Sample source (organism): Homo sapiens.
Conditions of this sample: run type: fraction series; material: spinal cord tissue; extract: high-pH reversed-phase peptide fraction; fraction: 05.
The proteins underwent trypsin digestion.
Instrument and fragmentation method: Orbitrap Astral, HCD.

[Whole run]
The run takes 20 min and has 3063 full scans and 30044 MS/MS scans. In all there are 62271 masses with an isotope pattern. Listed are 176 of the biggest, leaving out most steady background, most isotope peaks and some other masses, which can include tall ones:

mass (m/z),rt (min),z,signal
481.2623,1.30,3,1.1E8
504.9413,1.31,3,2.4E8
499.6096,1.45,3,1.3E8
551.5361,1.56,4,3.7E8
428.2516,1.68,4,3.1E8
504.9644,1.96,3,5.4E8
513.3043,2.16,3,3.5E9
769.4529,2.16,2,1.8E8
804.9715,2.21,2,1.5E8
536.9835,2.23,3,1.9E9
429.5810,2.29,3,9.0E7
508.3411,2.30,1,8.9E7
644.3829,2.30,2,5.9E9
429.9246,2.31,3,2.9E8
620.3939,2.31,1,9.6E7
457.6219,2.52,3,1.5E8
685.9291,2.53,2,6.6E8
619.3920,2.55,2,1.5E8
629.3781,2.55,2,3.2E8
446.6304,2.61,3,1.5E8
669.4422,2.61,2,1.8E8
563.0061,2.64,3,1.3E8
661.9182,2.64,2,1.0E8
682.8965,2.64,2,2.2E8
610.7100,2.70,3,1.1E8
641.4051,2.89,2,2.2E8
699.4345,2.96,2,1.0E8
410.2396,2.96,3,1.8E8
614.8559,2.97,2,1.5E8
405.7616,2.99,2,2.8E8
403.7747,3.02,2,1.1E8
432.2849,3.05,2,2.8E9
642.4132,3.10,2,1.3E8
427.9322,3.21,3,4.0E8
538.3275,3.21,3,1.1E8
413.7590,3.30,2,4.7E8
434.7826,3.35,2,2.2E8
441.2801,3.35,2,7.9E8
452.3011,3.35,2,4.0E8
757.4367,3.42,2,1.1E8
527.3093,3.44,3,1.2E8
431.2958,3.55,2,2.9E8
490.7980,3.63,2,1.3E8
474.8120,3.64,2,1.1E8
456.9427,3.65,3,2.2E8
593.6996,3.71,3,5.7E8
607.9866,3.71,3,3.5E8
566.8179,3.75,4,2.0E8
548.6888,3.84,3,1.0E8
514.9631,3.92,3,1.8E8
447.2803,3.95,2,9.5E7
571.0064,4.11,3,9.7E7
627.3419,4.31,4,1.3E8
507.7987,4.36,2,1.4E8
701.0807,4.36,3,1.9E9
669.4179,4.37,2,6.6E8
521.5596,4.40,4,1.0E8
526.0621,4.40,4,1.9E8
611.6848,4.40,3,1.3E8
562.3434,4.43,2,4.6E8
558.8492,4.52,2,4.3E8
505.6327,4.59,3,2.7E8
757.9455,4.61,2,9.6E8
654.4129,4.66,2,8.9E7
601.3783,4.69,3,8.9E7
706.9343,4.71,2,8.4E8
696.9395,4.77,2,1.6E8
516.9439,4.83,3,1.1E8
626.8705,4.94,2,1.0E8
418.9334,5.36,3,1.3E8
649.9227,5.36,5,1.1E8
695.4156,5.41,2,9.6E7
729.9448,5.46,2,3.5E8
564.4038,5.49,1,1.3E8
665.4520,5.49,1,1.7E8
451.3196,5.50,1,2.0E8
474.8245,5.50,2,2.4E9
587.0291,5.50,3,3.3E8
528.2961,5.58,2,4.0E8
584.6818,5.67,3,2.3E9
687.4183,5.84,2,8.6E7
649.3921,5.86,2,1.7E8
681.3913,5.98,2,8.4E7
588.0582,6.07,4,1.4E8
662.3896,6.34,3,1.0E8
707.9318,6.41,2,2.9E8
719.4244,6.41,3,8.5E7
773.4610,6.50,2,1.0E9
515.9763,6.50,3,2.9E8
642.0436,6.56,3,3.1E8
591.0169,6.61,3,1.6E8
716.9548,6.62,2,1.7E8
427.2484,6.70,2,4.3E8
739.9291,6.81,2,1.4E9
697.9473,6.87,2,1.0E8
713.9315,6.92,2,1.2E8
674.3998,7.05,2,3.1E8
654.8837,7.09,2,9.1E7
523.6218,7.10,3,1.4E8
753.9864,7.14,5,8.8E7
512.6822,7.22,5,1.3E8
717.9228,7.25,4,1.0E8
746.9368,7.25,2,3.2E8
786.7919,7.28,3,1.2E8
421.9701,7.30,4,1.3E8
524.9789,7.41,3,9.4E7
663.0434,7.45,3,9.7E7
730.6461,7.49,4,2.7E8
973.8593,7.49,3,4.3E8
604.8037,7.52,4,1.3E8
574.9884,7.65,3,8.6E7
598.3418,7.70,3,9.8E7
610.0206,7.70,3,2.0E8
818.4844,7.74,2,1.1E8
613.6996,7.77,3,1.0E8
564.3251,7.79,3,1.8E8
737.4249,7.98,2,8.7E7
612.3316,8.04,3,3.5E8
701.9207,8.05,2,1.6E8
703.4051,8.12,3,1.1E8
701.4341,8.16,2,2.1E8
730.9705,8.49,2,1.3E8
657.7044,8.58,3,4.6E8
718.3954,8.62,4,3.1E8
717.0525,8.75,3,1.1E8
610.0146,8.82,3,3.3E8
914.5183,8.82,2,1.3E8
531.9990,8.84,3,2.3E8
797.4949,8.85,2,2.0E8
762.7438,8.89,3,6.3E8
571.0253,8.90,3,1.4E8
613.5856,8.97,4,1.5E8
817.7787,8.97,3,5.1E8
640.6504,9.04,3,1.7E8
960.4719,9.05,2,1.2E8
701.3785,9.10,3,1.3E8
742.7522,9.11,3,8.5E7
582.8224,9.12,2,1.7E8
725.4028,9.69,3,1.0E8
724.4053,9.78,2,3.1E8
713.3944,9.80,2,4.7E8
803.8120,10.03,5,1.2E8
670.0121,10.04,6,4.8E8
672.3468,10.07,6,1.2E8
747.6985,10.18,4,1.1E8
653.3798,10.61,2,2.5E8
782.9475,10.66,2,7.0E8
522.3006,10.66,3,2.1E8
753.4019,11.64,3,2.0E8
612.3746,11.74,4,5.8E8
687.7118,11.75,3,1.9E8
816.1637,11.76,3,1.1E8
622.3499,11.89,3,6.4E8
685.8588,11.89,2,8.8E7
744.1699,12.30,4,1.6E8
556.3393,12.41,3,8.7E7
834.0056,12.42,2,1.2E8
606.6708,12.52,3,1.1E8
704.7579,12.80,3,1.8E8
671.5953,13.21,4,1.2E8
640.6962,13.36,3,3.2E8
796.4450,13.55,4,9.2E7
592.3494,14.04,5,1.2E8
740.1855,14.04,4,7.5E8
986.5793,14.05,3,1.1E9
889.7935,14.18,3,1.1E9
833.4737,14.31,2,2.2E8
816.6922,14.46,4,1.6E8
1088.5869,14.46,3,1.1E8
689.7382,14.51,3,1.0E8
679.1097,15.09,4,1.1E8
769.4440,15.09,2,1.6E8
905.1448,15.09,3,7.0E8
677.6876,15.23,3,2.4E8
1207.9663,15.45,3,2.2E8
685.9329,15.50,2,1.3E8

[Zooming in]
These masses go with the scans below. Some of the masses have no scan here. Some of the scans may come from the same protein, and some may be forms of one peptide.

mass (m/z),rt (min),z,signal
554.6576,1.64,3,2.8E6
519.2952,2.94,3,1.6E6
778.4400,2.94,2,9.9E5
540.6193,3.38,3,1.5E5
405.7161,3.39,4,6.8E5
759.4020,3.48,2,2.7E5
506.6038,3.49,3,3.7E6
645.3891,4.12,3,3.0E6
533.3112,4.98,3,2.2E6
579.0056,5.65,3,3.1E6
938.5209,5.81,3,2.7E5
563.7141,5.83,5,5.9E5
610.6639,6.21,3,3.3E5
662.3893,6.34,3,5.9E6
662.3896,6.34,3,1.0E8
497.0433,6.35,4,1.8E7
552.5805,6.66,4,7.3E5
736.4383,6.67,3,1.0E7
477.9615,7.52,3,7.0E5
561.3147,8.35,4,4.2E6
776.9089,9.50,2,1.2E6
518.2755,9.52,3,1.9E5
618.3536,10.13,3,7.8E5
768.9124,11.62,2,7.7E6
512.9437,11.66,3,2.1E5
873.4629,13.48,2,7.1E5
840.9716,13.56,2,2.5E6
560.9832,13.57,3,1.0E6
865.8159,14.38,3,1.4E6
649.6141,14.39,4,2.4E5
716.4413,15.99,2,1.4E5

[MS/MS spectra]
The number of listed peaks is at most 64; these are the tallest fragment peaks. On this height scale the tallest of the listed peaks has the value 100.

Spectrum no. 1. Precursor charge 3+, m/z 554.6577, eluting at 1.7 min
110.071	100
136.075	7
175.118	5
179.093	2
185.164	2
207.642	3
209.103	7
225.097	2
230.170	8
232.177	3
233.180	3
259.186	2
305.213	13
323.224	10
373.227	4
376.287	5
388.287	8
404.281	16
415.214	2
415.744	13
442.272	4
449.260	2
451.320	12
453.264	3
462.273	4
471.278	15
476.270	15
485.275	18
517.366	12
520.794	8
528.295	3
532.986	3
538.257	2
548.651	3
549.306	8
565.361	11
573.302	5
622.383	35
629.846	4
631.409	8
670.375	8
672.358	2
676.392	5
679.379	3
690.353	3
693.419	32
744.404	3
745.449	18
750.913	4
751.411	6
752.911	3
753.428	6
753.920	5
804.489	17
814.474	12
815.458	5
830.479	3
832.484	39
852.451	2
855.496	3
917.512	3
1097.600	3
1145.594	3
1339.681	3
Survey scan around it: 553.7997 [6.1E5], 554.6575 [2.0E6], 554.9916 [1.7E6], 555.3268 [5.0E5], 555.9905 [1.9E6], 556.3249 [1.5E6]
Sequence: [TMTpro]-VINGGSHAGNK[TMTpro]
Conf.: secure
Close rivals: n/a
Assigned peaks: 110.071: imm(H), 209.103: internal-HA, 225.097: internal-SH, 305.213: whole tag, 376.287: a1, 404.281: b1, 415.744: y5^2, 451.320: y1, 476.270: b7-H2O^2, 485.275: b7^2, 517.366: b2, 520.794: b8^2, 548.651: precursor-H2O^3, 549.306: b9^2, 565.361: y2, 573.302: y9^2, 622.383: y3, 629.846: y10^2, 631.409: b3, 676.392: y4-NH3, 693.419: y4, 745.449: b5, 804.489: a6, 814.474: b6-H2O, 815.458: b6-NH3, 830.479: y5, 832.484: b6, 917.512: y6, 1097.600: b9, 1145.594: y9

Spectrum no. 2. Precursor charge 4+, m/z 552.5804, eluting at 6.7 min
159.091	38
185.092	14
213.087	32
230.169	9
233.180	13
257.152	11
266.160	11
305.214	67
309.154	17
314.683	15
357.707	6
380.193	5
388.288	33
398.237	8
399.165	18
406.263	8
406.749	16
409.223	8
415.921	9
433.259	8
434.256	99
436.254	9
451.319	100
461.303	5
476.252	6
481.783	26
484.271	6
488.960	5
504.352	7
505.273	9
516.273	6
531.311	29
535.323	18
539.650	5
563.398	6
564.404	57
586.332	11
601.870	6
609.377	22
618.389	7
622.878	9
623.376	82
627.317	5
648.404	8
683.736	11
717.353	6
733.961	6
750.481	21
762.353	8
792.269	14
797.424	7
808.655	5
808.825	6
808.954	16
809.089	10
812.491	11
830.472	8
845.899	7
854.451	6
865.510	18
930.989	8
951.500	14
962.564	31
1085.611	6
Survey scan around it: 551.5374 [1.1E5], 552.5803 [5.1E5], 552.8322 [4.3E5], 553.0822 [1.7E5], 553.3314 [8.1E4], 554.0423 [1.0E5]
Sequence: [TMTpro]-EPPNAK[TMTpro]PDWLK[TMTpro]
Conf.: secure
Close rivals: n/a
Assigned peaks: 159.091: imm(W), 185.092: internal-PD-CO, 213.087: internal-PD, 305.214: whole tag, 309.154: internal-PPN, 380.193: internal-PPNA, 399.165: internal-PDW, 406.263: a1, 433.259: y4^2, 434.256: b1, 451.319: y1, 481.783: y5^2, 531.311: b2, 564.404: y2, 618.389: internal-NAK[TMTpro], 623.376: b6^2, 750.481: y3, 812.491: internal-PPNAK[TMTpro], 865.510: y4, 962.564: y5

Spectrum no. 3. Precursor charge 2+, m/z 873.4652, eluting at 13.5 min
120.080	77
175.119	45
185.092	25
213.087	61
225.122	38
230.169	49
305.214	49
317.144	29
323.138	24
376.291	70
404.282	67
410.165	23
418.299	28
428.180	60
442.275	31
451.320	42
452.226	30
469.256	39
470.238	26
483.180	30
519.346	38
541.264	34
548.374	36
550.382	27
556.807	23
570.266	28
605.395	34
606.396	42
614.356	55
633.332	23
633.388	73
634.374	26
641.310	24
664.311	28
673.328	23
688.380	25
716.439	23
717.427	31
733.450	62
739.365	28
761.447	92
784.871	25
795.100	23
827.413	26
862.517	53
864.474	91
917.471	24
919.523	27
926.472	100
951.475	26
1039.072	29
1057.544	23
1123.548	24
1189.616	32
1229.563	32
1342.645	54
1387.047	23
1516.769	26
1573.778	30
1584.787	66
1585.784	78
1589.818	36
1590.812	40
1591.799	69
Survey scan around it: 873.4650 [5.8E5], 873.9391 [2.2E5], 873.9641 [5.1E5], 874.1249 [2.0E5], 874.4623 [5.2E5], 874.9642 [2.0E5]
Sequence: [TMTpro]-VIGMDVAASEFFR
Conf.: secure
Close rivals: n/a
Assigned peaks: 120.080: imm(F), 175.119: y1, 305.214: whole tag, 376.291: a1, 404.282: b1, 452.226: y3-NH3, 469.256: y3, 919.523: b6, 926.472: y8, 1229.563: y11, 1342.645: y12

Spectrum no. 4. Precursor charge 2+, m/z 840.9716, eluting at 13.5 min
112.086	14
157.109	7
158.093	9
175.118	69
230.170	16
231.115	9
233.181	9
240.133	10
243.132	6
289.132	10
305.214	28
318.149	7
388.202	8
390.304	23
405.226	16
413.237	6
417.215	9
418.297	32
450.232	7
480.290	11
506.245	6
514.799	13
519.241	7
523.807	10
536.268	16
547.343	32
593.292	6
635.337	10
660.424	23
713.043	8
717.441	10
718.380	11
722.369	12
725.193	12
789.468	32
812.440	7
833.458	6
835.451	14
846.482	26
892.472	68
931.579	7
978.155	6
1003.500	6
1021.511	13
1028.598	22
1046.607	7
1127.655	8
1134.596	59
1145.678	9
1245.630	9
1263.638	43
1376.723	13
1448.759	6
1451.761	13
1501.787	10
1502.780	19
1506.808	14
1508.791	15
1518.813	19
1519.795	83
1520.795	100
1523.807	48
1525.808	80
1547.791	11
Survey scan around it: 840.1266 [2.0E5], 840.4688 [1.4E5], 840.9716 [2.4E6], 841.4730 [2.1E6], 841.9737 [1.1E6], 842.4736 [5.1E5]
Sequence: [TMTpro]-IELEGISVMVMR
Conf.: secure
Close rivals: n/a
Assigned peaks: 112.086: imm(R-NH3), 157.109: y1-H2O, 158.093: y1-NH3, 175.118: y1, 231.115: internal-VM, 243.132: internal-EL, 289.132: y2-NH3, 305.214: whole tag, 318.149: internal-SVM, 388.202: y3-NH3, 390.304: a1, 405.226: y3, 413.237: internal-LEGI, 417.215: internal-SVMV, 418.297: b1, 519.241: y4-NH3, 536.268: y4, 547.343: b2, 635.337: y5, 660.424: b3, 722.369: y6, 789.468: b4, 835.451: y7, 846.482: b5, 892.472: y8, 1003.500: y9-H2O, 1021.511: y9, 1028.598: b7-H2O, 1046.607: b7, 1127.655: b8-H2O, 1134.596: y10, 1145.678: b8, 1245.630: y11-H2O, 1263.638: y11, 1506.808: b11

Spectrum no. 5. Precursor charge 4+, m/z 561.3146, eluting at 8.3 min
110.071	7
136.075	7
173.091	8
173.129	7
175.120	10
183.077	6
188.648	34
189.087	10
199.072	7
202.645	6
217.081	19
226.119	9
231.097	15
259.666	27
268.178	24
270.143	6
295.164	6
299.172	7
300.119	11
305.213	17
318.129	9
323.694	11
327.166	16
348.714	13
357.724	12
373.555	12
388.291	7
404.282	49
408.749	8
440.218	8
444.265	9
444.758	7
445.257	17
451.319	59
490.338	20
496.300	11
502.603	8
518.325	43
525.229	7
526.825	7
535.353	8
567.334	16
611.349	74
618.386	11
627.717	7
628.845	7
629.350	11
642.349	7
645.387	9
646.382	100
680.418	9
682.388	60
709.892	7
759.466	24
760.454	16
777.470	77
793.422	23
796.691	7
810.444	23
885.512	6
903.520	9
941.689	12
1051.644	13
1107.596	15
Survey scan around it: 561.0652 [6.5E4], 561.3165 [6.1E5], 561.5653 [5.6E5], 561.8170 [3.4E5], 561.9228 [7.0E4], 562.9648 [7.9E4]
Sequence: [TMTpro]-VNQIGSVTESLQAC[Carbamidomethyl]K[TMTpro]
Conf.: favoured
Close rivals: [TMTpro]-VNQIGSVTESIQAC[Carbamidomethyl]K[TMTpro], outside chance
Leucine and isoleucine cannot be told apart here.
Assigned peaks for the first candidate: 189.087: internal-ES-CO, 199.072: internal-ES-H2O, 217.081: internal-ES, 231.097: internal-TE, 299.172: internal-QIG, 300.119: internal-TES-H2O, 305.213: whole tag, 318.129: internal-TES, 404.282: b1, 451.319: y1, 518.325: b2, 611.349: y2, 618.386: a3, 629.350: b3-NH3, 646.382: b3, 682.388: y3, 759.466: b4, 793.422: y4-NH3, 810.444: y4, 885.512: b6-H2O, 903.520: b6

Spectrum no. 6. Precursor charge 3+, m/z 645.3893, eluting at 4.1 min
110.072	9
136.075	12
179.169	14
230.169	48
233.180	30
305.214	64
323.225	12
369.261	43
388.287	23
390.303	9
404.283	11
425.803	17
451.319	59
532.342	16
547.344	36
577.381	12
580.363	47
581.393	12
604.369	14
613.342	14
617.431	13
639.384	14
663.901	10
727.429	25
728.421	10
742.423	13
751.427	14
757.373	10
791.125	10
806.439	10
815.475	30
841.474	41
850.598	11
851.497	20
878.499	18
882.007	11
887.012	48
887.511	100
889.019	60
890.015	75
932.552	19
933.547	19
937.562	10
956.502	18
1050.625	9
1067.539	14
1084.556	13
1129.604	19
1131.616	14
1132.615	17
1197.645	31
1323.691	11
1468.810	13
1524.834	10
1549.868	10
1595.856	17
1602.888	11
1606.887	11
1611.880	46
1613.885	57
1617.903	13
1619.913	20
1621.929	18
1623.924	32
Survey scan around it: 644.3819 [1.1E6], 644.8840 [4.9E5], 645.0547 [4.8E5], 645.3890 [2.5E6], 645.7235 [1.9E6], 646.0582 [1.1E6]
Sequence: [TMTpro]-K[TMTpro]IQDNFEK[TMTpro]
Conf.: secure
Close rivals: n/a
Assigned peaks: 305.214: whole tag, 369.261: b1^2, 425.803: b2^2, 451.319: y1, 547.344: b4^2, 580.363: y2, 604.369: b5^2, 639.384: precursor-H2O^3, 727.429: y3, 742.423: b7^2, 841.474: y4, 850.598: b2, 956.502: y5, 1067.539: y6-NH3, 1084.556: y6, 1197.645: y7

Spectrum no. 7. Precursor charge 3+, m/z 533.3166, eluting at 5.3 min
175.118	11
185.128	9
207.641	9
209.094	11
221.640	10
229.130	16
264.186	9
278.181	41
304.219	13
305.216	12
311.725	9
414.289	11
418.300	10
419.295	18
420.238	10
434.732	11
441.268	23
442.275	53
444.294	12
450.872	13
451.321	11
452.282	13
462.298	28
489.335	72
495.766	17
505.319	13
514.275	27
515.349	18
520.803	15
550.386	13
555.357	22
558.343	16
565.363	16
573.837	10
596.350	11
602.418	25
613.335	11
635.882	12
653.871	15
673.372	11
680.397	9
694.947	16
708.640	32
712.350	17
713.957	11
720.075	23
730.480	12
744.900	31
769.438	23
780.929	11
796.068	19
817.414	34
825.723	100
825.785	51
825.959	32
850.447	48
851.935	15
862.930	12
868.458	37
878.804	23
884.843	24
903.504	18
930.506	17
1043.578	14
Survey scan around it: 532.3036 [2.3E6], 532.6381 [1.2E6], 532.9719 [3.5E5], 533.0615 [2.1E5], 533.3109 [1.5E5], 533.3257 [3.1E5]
Sequence: [TMTpro]-HLLLGSDNGVIR
Conf.: secure
Close rivals: n/a
Assigned peaks: 175.118: y1, 221.640: b1^2, 278.181: b2^2, 305.216: whole tag, 442.275: b1, 444.294: y4, 520.803: b7^2, 555.357: b2, 558.343: y5, 673.372: y6, 817.414: y8, 930.506: y9, 1043.578: y10

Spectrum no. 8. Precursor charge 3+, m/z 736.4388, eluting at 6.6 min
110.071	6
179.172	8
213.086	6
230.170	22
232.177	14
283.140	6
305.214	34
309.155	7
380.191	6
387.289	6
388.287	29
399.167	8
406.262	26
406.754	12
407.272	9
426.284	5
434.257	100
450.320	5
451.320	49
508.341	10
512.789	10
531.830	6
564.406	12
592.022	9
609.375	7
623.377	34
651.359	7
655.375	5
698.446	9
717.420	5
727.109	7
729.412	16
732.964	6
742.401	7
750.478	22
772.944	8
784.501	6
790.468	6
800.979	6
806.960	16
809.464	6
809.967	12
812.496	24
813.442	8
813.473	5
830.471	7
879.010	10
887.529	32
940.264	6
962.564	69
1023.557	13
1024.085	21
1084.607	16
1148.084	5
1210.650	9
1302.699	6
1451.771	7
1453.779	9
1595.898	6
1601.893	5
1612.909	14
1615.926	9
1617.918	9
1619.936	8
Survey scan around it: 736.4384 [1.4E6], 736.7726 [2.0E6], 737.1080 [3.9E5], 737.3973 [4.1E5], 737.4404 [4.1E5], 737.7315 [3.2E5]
Same neutral mass as scan 2, at another charge and at about the same time. The peaks in common include that scan's b1, b6^2, y1, y2, y3 and y5.
Sequence: [TMTpro]-EPPNAK[TMTpro]PDWLK[TMTpro]
Conf.: secure
Close rivals: n/a
Assigned peaks: 213.086: internal-PD, 283.140: internal-PNA, 305.214: whole tag, 309.155: internal-PPN, 380.191: internal-PPNA, 399.167: internal-PDW, 406.262: a1, 434.257: b1, 451.320: y1, 564.406: y2, 592.022: y10^3, 623.377: b6^2, 729.412: b8^2, 742.401: b4, 750.478: y3, 790.468: y8^2, 812.496: internal-PPNAK[TMTpro], 813.442: b5, 879.010: b10^2, 887.529: y10^2, 962.564: y5

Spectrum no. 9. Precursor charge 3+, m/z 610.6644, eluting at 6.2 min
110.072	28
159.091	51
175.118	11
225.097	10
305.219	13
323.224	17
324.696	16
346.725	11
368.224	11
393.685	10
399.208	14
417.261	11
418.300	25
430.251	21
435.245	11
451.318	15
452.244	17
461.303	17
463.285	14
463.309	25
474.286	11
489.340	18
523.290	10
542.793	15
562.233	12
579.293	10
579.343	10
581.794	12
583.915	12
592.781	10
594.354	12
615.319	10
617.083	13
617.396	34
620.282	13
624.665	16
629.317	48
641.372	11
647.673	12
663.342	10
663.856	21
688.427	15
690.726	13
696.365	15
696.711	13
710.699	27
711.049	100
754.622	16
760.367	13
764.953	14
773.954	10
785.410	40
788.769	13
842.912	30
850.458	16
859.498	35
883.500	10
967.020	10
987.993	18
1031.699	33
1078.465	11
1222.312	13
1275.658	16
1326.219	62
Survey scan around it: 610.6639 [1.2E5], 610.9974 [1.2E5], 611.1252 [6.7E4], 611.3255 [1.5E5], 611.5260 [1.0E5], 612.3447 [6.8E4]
Sequence: [TMTpro]-LAQANGWGVMVSHR
Conf.: secure
Close rivals: n/a
Assigned peaks: 110.072: imm(H), 159.091: imm(W), 175.118: y1, 399.208: y3, 418.300: b1, 489.340: b2, 617.396: b3, 629.317: y5, 688.427: b4, 785.410: y7, 859.498: b6

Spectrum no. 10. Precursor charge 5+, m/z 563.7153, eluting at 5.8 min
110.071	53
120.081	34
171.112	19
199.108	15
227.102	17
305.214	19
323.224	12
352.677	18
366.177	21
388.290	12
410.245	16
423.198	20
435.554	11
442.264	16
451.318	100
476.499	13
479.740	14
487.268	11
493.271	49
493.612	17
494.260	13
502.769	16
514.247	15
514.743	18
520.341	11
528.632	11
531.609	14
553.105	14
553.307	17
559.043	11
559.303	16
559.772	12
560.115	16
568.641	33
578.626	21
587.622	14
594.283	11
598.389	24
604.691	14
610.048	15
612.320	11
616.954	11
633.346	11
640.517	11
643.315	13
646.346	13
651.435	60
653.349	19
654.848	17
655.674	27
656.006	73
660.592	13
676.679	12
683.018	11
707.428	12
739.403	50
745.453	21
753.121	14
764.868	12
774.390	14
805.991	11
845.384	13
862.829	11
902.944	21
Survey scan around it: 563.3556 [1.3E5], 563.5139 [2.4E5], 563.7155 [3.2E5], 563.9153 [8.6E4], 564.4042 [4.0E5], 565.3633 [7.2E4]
Sequence: [TMTpro]-C[Carbamidomethyl]EHNLSK[TMTpro]PEFNPTSIK[TMTpro] isolated at M+1
Conf.: secure
Close rivals: n/a
Assigned peaks: 110.071: imm(H), 120.081: imm(F), 171.112: internal-PT-CO, 199.108: internal-PT, 227.102: internal-PE, 305.214: whole tag, 366.177: b3^2, 423.198: b4^2, 451.318: y1, 479.740: b5^2, 493.271: b7^3, 514.247: b6-H2O^2, 514.743: b6-NH3^2, 520.341: internal-SK[TMTpro], 560.115: precursor-NH3^5, 568.641: b9^3, 594.283: b2, 651.435: y3, 655.674: b11^3, 656.006: b11^3 M+1, 739.403: b7^2, 845.384: b4

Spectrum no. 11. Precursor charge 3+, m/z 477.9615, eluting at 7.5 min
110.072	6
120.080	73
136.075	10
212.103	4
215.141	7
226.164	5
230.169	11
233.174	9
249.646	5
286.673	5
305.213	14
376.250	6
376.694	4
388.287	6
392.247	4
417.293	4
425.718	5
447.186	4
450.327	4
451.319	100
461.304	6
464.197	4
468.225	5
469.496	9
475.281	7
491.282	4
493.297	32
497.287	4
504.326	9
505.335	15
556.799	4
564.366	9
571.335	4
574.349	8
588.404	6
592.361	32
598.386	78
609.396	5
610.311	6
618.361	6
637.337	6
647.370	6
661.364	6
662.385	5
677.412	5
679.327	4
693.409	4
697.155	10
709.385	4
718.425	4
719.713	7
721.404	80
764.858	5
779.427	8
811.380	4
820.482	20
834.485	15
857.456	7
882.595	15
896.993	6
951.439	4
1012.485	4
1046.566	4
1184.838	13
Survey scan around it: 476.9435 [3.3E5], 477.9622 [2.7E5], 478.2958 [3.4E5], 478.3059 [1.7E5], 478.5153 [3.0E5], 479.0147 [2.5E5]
Sequence: [TMTpro]-STVELFK[TMTpro]
Conf.: favoured
Close rivals: [TMTpro]-STVEIFK[TMTpro], outside chance
Leucine and isoleucine cannot be told apart here.
Assigned peaks for the first candidate: 120.080: imm(F), 226.164: y1^2, 305.213: whole tag, 392.247: b1, 451.319: y1, 475.281: b2-H2O, 493.297: b2, 564.366: a3, 574.349: b3-H2O, 592.361: b3, 598.386: y2, 693.409: a4, 721.404: b4, 834.485: b5

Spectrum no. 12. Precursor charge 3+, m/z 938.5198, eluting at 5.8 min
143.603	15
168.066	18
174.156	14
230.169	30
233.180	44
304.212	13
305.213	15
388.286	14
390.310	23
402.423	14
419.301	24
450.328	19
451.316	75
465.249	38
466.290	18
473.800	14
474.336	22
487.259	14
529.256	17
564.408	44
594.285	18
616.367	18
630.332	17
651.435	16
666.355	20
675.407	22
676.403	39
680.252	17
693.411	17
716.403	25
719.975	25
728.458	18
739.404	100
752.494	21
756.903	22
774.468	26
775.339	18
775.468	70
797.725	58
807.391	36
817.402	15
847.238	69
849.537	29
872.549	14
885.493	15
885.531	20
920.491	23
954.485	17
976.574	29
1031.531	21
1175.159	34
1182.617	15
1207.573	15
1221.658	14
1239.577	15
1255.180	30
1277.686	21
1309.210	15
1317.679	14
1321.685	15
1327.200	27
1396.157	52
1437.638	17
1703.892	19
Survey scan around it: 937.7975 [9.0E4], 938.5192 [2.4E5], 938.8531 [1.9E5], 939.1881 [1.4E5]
Sequence: [TMTpro]-C[Carbamidomethyl]EHNLSK[TMTpro]PEFNPTSIK[TMTpro]
Conf.: secure
Close rivals: n/a
Assigned peaks: 305.213: whole tag, 451.316: y1, 465.249: b1, 564.408: y2, 594.285: b2, 651.435: y3, 739.404: b7^2, 752.494: y4, 849.537: y5, 976.574: y12-NH3^2, 1031.531: b12^2, 1175.159: y15^2, 1221.658: y8-H2O, 1703.892: b9

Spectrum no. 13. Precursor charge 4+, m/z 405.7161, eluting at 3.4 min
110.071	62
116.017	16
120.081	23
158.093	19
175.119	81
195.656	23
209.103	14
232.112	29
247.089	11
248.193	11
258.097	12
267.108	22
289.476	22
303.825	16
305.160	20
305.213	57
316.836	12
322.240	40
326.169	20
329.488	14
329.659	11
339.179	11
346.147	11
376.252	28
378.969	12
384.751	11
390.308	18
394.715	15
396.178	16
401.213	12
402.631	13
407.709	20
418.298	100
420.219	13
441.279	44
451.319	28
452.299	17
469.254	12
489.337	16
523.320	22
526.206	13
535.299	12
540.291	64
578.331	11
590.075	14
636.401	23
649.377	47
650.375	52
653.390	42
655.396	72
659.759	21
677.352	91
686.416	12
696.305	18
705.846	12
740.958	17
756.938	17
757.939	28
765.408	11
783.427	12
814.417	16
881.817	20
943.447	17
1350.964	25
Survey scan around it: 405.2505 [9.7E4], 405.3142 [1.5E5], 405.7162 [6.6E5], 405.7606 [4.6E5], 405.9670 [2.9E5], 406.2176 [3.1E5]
Sequence: [TMTpro]-IC[Carbamidomethyl]VEHHAFFR
Conf.: secure
Close rivals: n/a
Assigned peaks: 110.071: imm(H), 120.081: imm(F), 158.093: y1-NH3, 175.119: y1, 305.160: y2-NH3, 305.213: whole tag, 339.179: y5^2, 401.213: precursor-H2O^4, 407.709: y6^2, 418.298: b1, 469.254: y3, 526.206: internal-C[Carbamidomethyl]VEH, 540.291: y4, 578.331: b2, 677.352: y5, 814.417: y6, 943.447: y7

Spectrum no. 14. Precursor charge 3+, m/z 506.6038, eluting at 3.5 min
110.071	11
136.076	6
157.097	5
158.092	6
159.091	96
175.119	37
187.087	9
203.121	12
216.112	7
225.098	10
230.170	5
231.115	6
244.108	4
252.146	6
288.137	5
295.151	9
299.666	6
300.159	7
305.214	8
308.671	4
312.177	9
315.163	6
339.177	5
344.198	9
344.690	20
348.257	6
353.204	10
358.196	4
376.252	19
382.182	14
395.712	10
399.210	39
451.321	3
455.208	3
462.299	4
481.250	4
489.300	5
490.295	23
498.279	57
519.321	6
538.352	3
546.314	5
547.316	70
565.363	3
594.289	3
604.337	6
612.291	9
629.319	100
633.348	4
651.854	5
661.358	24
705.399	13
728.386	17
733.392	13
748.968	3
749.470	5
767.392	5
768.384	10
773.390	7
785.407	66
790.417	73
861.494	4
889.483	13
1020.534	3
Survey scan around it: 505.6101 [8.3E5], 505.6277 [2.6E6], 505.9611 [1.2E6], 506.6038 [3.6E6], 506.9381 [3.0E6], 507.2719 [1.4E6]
Against scan 9, this peptide measures about 312.18 Da lighter. The peaks in common include that scan's y1, y3, y5 and y7. Shifted by that mass: scan 9's b4 to 376.252 (b1 here), b6 to 547.316 (b3 here).
Sequence: [TMTpro]-ANGWGVMVSHR
Conf.: secure
Close rivals: n/a
Assigned peaks: 110.071: imm(H), 157.097: internal-GV, 158.092: y1-NH3, 159.091: imm(W), 175.119: y1, 203.121: internal-VM-CO, 216.112: internal-GW-CO, 225.098: internal-SH, 231.115: internal-VM, 244.108: internal-GW, 288.137: internal-GVM, 295.151: y2-NH3, 305.214: whole tag, 312.177: y2, 315.163: y5^2, 348.257: a1, 376.252: b1, 382.182: y3-NH3, 399.210: y3, 455.208: internal-MVSH, 462.299: a2, 481.250: y4-NH3, 490.295: b2, 498.279: y4, 519.321: a3, 547.316: b3, 612.291: y5-NH3, 629.319: y5, 705.399: a4, 728.386: y6, 733.392: b4, 767.392: y7-H2O, 768.384: y7-NH3, 773.390: b5-NH3, 785.407: y7, 790.417: b5, 861.494: a6, 889.483: b6, 1020.534: b7

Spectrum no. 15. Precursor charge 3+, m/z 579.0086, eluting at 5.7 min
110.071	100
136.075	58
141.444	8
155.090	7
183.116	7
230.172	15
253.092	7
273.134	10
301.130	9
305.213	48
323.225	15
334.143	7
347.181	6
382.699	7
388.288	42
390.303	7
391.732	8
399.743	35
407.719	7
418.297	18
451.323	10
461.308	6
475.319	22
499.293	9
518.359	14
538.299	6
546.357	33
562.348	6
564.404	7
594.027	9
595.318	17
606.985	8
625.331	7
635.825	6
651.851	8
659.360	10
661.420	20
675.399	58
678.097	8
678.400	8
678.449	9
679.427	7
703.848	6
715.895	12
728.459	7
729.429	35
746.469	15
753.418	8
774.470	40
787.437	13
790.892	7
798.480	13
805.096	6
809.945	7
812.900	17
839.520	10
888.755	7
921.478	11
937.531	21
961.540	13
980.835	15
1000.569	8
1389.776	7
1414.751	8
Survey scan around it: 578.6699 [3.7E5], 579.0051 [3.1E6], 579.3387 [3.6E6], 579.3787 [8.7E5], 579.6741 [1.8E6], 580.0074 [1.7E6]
Sequence: [TMTpro]-IGAEVYHN[Ammonia-loss]LK[TMTpro]
Conf.: favoured
Close rivals: n/a
Assigned peaks: 110.071: imm(H), 136.075: imm(Y), 273.134: internal-YH-CO, 301.130: internal-YH, 305.213: whole tag, 390.303: a1, 399.743: y4^2, 418.297: b1, 451.323: y1, 475.319: b2, 518.359: a3, 546.357: b3, 564.404: y2, 659.360: y9^2, 661.420: y3, 675.399: b4, 746.469: a5, 774.470: b5, 798.480: y4, 937.531: b6, 961.540: y5

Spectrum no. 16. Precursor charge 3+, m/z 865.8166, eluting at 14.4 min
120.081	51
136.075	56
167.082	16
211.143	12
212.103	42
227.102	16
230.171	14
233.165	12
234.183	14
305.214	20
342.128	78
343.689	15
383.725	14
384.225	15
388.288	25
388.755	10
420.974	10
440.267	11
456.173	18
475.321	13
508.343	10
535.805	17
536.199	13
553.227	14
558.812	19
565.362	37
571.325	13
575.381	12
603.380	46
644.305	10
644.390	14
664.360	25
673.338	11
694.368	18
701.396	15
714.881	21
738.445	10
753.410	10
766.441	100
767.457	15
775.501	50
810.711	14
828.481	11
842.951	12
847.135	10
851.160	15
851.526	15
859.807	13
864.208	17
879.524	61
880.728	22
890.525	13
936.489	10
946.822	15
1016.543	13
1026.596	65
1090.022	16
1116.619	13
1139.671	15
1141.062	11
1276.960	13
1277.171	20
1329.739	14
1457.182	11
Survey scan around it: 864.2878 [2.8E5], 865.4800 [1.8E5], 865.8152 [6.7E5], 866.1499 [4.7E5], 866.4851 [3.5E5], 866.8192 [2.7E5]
Sequence: [TMTpro]-GLQYLFLEPNPEDPLNK[TMTpro]
Conf.: secure
Close rivals: n/a
Assigned peaks: 120.081: imm(F), 136.075: imm(Y), 211.143: internal-PL, 212.103: internal-PN, 227.102: internal-EP, 305.214: whole tag, 342.128: internal-PED, 456.173: internal-NPED, 475.321: b2, 553.227: internal-PNPED, 558.812: y7^2, 565.362: y2, 575.381: a3, 603.380: b3, 664.360: y9^2, 738.445: a4, 766.441: b4, 775.501: y4, 851.526: a5, 859.807: precursor-H2O^3, 879.524: b5, 890.525: y5, 1026.596: b6, 1116.619: y7, 1139.671: b7

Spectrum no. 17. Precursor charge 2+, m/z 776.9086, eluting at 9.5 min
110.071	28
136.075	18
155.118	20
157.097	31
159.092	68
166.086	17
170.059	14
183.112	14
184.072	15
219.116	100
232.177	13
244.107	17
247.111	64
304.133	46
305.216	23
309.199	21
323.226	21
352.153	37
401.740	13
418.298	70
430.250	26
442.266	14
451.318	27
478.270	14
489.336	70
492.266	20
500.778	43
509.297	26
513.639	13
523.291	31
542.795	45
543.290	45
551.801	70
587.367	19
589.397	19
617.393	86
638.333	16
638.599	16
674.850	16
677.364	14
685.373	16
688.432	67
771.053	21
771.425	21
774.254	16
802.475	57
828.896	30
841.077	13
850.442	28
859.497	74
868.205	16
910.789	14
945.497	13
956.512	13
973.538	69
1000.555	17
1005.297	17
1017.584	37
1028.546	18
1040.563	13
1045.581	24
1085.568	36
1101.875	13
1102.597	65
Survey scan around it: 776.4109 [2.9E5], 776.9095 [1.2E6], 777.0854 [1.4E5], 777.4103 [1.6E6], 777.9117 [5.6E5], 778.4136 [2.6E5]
Against scan 9, the neutral mass is about 277.17 Da lighter. The peaks in common include scan 9's b1, b2, b3, b4 and b6. Moved by the same mass: that scan's y5 to 352.153 (y3 here).
Sequence: [TMTpro]-LAQANGWGVM[Oxidation]VS
Conf.: secure
Close rivals: n/a
Assigned peaks: 159.092: imm(W), 304.133: internal-GVM[Oxidation], 305.216: whole tag, 352.153: y3, 418.298: b1, 489.336: b2, 589.397: a3, 617.393: b3, 688.432: b4, 802.475: b5, 859.497: b6, 1017.584: a7, 1028.546: b7-NH3, 1045.581: b7, 1085.568: b8-NH3, 1102.597: b8

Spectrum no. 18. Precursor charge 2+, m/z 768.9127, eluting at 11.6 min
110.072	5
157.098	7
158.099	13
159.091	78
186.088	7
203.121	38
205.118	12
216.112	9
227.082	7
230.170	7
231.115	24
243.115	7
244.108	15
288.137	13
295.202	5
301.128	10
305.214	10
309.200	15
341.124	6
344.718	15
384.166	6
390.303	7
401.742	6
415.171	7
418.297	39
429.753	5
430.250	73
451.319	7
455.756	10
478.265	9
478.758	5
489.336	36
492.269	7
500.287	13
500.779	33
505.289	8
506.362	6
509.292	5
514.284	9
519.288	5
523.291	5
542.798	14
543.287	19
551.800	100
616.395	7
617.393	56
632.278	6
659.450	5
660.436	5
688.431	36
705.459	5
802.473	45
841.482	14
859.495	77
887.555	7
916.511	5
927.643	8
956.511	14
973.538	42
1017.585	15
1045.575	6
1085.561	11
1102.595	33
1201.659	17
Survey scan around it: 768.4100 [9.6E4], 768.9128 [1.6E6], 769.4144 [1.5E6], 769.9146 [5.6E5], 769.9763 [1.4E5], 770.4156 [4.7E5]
Against scan 17, this peptide measures about 15.99 Da lighter. Shared peaks include scan 17's b1, b2, b3, b4, b5, b6, b7 and b8.
Sequence: [TMTpro]-LAQANGWGVMVS
Conf.: secure
Close rivals: n/a
Assigned peaks: 157.098: internal-GV, 159.091: imm(W), 186.088: internal-AN, 203.121: internal-VM-CO, 205.118: y2, 216.112: internal-GW-CO, 231.115: internal-VM, 244.108: internal-GW, 288.137: internal-GVM, 301.128: internal-GWG, 305.214: whole tag, 390.303: a1, 415.171: internal-NGWG, 418.297: b1, 489.336: b2, 617.393: b3, 660.436: a4, 688.431: b4, 802.473: b5, 841.482: b6-H2O, 859.495: b6, 1017.585: a7, 1045.575: b7, 1085.561: b8-NH3, 1102.595: b8, 1201.659: b9

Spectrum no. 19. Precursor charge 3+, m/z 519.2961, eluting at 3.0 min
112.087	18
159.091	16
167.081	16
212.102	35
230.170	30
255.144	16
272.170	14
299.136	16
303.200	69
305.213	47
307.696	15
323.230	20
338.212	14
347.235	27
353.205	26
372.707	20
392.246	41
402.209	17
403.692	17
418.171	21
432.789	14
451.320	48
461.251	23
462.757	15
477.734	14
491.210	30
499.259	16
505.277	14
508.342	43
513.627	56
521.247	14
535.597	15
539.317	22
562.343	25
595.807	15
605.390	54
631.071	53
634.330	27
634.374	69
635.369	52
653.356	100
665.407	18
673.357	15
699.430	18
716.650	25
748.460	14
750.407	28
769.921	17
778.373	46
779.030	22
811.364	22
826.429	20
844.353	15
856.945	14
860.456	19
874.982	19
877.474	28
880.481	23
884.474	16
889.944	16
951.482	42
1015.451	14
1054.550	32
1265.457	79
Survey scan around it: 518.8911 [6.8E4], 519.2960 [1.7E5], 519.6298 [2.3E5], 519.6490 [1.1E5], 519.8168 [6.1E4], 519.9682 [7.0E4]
Sequence: [TMTpro]-SFNPNSPGK[TMTpro]
Conf.: secure
Close rivals: n/a
Assigned peaks: 299.136: internal-PNS, 303.200: y3^2, 305.213: whole tag, 392.246: b1, 451.320: y1, 508.342: y2, 539.317: b2, 605.390: y3, 653.356: b3, 750.407: b4, 951.482: b6

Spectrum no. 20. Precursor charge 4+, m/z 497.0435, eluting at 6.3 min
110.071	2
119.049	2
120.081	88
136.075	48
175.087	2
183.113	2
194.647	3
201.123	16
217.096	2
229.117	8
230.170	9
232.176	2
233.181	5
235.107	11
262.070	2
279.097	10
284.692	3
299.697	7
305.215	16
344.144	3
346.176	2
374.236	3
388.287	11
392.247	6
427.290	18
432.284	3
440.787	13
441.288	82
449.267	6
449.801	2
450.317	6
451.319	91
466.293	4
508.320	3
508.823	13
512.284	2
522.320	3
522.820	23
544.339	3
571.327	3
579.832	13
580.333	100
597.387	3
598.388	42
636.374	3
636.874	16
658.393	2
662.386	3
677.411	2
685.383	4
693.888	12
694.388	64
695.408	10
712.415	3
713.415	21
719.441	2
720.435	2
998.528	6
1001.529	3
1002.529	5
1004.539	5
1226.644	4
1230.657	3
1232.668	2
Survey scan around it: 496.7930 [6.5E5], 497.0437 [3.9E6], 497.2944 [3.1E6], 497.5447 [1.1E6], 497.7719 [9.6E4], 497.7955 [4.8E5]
Sequence: [TMTpro]-SGK[TMTpro]YDLDFK[TMTpro]
Conf.: secure
Close rivals: n/a
Assigned peaks: 120.081: imm(F), 136.075: imm(Y), 201.123: internal-DL-CO, 229.117: internal-DL, 279.097: internal-YD, 299.697: y2^2, 305.215: whole tag, 344.144: internal-DLD, 392.247: b1, 432.284: b3-H2O^2, 441.288: b3^2, 449.267: b2, 451.319: y1, 522.820: b4^2, 571.327: b5-H2O^2, 580.333: b5^2, 598.388: y2, 636.874: b6^2, 662.386: precursor^3, 685.383: b7-H2O^2, 694.388: b7^2, 695.408: y3-H2O, 713.415: y3

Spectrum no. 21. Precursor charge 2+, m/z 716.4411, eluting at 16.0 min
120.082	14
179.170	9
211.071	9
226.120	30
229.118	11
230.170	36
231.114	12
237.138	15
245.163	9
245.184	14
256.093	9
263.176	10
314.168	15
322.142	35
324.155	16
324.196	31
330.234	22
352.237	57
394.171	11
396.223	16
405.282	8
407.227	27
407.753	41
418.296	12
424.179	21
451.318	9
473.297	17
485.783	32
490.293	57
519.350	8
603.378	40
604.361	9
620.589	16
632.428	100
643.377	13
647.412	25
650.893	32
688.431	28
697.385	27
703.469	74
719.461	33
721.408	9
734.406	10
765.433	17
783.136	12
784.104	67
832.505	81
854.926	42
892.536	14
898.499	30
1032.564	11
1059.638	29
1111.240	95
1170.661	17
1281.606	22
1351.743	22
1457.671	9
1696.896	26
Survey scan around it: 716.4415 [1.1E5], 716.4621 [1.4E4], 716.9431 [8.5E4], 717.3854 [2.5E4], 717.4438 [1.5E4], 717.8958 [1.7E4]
Sequence: [TMTpro]-LTLAELNQIL
Conf.: secure
Close rivals: n/a
Assigned peaks: 245.184: y2, 314.168: internal-LAE, 418.296: b1, 519.350: b2, 632.428: b3, 703.469: b4, 832.505: b5, 1059.638: b7, 1170.661: b8-NH3

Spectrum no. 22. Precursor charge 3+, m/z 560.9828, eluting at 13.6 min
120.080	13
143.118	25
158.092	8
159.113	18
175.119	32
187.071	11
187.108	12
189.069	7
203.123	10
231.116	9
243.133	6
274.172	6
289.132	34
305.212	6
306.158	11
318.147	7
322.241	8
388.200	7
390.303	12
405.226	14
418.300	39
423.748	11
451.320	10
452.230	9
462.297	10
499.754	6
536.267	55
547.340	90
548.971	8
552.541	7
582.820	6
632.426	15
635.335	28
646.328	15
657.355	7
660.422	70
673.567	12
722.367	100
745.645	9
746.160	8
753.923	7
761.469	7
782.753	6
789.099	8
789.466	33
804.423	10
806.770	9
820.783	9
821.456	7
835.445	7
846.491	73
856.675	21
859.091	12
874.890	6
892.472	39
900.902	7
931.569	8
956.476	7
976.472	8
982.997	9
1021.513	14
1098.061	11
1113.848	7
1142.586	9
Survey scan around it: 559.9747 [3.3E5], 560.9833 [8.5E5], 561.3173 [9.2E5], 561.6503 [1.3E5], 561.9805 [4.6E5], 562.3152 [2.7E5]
Same neutral mass as scan 4, at another charge and at about the same time. Shared peaks include scan 4's y1, y3, y4, y5, y6, y7, y8 and y9.
Sequence: [TMTpro]-IELEGISVMVMR
Conf.: secure
Close rivals: n/a
Assigned peaks: 158.092: y1-NH3, 159.113: internal-SV-CO, 175.119: y1, 187.071: internal-EG, 187.108: internal-SV, 231.116: internal-VM, 243.133: internal-EL, 289.132: y2-NH3, 305.212: whole tag, 306.158: y2, 318.147: internal-SVM, 388.200: y3-NH3, 390.303: a1, 405.226: y3, 418.300: b1, 536.267: y4, 547.340: b2, 632.426: a3, 635.335: y5, 660.422: b3, 722.367: y6, 761.469: a4, 789.466: b4, 835.445: y7, 846.491: b5, 892.472: y8, 1021.513: y9

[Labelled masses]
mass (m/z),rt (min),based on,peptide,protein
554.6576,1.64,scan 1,[TMTpro]-VINGGSHAGNK[TMTpro],ENO1 (or a close relative)
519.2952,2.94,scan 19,[TMTpro]-SFNPNSPGK[TMTpro],PON1
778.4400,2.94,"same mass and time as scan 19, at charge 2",[TMTpro]-SFNPNSPGK[TMTpro],PON1
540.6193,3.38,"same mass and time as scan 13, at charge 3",[TMTpro]-IC[Carbamidomethyl]VEHHAFFR,FARP1
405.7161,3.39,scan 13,[TMTpro]-IC[Carbamidomethyl]VEHHAFFR,FARP1
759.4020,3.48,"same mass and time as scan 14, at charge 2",[TMTpro]-ANGWGVMVSHR,ENO1
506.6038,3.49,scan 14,[TMTpro]-ANGWGVMVSHR,ENO1
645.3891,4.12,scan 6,[TMTpro]-K[TMTpro]IQDNFEK[TMTpro],AGL
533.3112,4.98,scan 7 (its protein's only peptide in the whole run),[TMTpro]-HLLLGSDNGVIR,WDR81 (rests on one peptide)
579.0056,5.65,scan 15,[TMTpro]-IGAEVYHN[Ammonia-loss]LK[TMTpro] (uncertain),"ENO1, if the peptide is right"
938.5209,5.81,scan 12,[TMTpro]-C[Carbamidomethyl]EHNLSK[TMTpro]PEFNPTSIK[TMTpro],DCTN4
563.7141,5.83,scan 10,[TMTpro]-C[Carbamidomethyl]EHNLSK[TMTpro]PEFNPTSIK[TMTpro] isolated at M+1,DCTN4
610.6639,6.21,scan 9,[TMTpro]-LAQANGWGVMVSHR,ENO1
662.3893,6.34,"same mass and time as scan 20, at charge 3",[TMTpro]-SGK[TMTpro]YDLDFK[TMTpro],ENO1
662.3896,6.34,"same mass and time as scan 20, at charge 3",[TMTpro]-SGK[TMTpro]YDLDFK[TMTpro],ENO1
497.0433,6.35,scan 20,[TMTpro]-SGK[TMTpro]YDLDFK[TMTpro],ENO1
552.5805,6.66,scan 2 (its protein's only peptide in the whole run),[TMTpro]-EPPNAK[TMTpro]PDWLK[TMTpro],NDUFC1 (rests on one peptide)
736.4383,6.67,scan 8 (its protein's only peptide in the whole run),[TMTpro]-EPPNAK[TMTpro]PDWLK[TMTpro],NDUFC1 (rests on one peptide)
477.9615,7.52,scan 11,[TMTpro]-STVELFK[TMTpro] (I or L uncertain),PON1 (or a close relative)
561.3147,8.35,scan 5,[TMTpro]-VNQIGSVTESLQAC[Carbamidomethyl]K[TMTpro] (I or L uncertain),ENO1 (or a close relative)
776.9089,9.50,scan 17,[TMTpro]-LAQANGWGVM[Oxidation]VS,ENO1
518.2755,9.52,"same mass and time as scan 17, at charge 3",[TMTpro]-LAQANGWGVM[Oxidation]VS,ENO1
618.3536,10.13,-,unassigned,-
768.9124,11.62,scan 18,[TMTpro]-LAQANGWGVMVS,ENO1
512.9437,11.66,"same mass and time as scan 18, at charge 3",[TMTpro]-LAQANGWGVMVS,ENO1
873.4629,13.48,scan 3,[TMTpro]-VIGMDVAASEFFR,ENO1
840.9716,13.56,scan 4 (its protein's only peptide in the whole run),[TMTpro]-IELEGISVMVMR,GAN (rests on one peptide)
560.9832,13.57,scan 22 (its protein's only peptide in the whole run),[TMTpro]-IELEGISVMVMR,GAN (rests on one peptide)
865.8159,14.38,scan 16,[TMTpro]-GLQYLFLEPNPEDPLNK[TMTpro],UBE2M
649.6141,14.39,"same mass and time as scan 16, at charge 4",[TMTpro]-GLQYLFLEPNPEDPLNK[TMTpro],UBE2M
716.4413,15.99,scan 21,[TMTpro]-LTLAELNQIL,AGL

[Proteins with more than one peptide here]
- Scans 1, 3, 5, 9, 14, 17, 18 and 20: 7 peptides of Alpha-enolase (ENO1, P06733). These scans cover residues 152-162, 241-262 and 344-372 of its 434 residues. 2 of the peptides could also come from a close relative. Scan 15 may belong here too.
- Scans 6 and 21: 2 peptides of Glycogen debranching enzyme (AGL, P35573). These scans cover residues 899-908 and 1330-1337 of its 1532 residues.
- Scans 11 and 19: 2 peptides of Serum paraoxonase/arylesterase 1 (PON1, P27169). These scans cover residues 76-84 and 139-145 of its 355 residues. 1 of the peptides could also come from a close relative.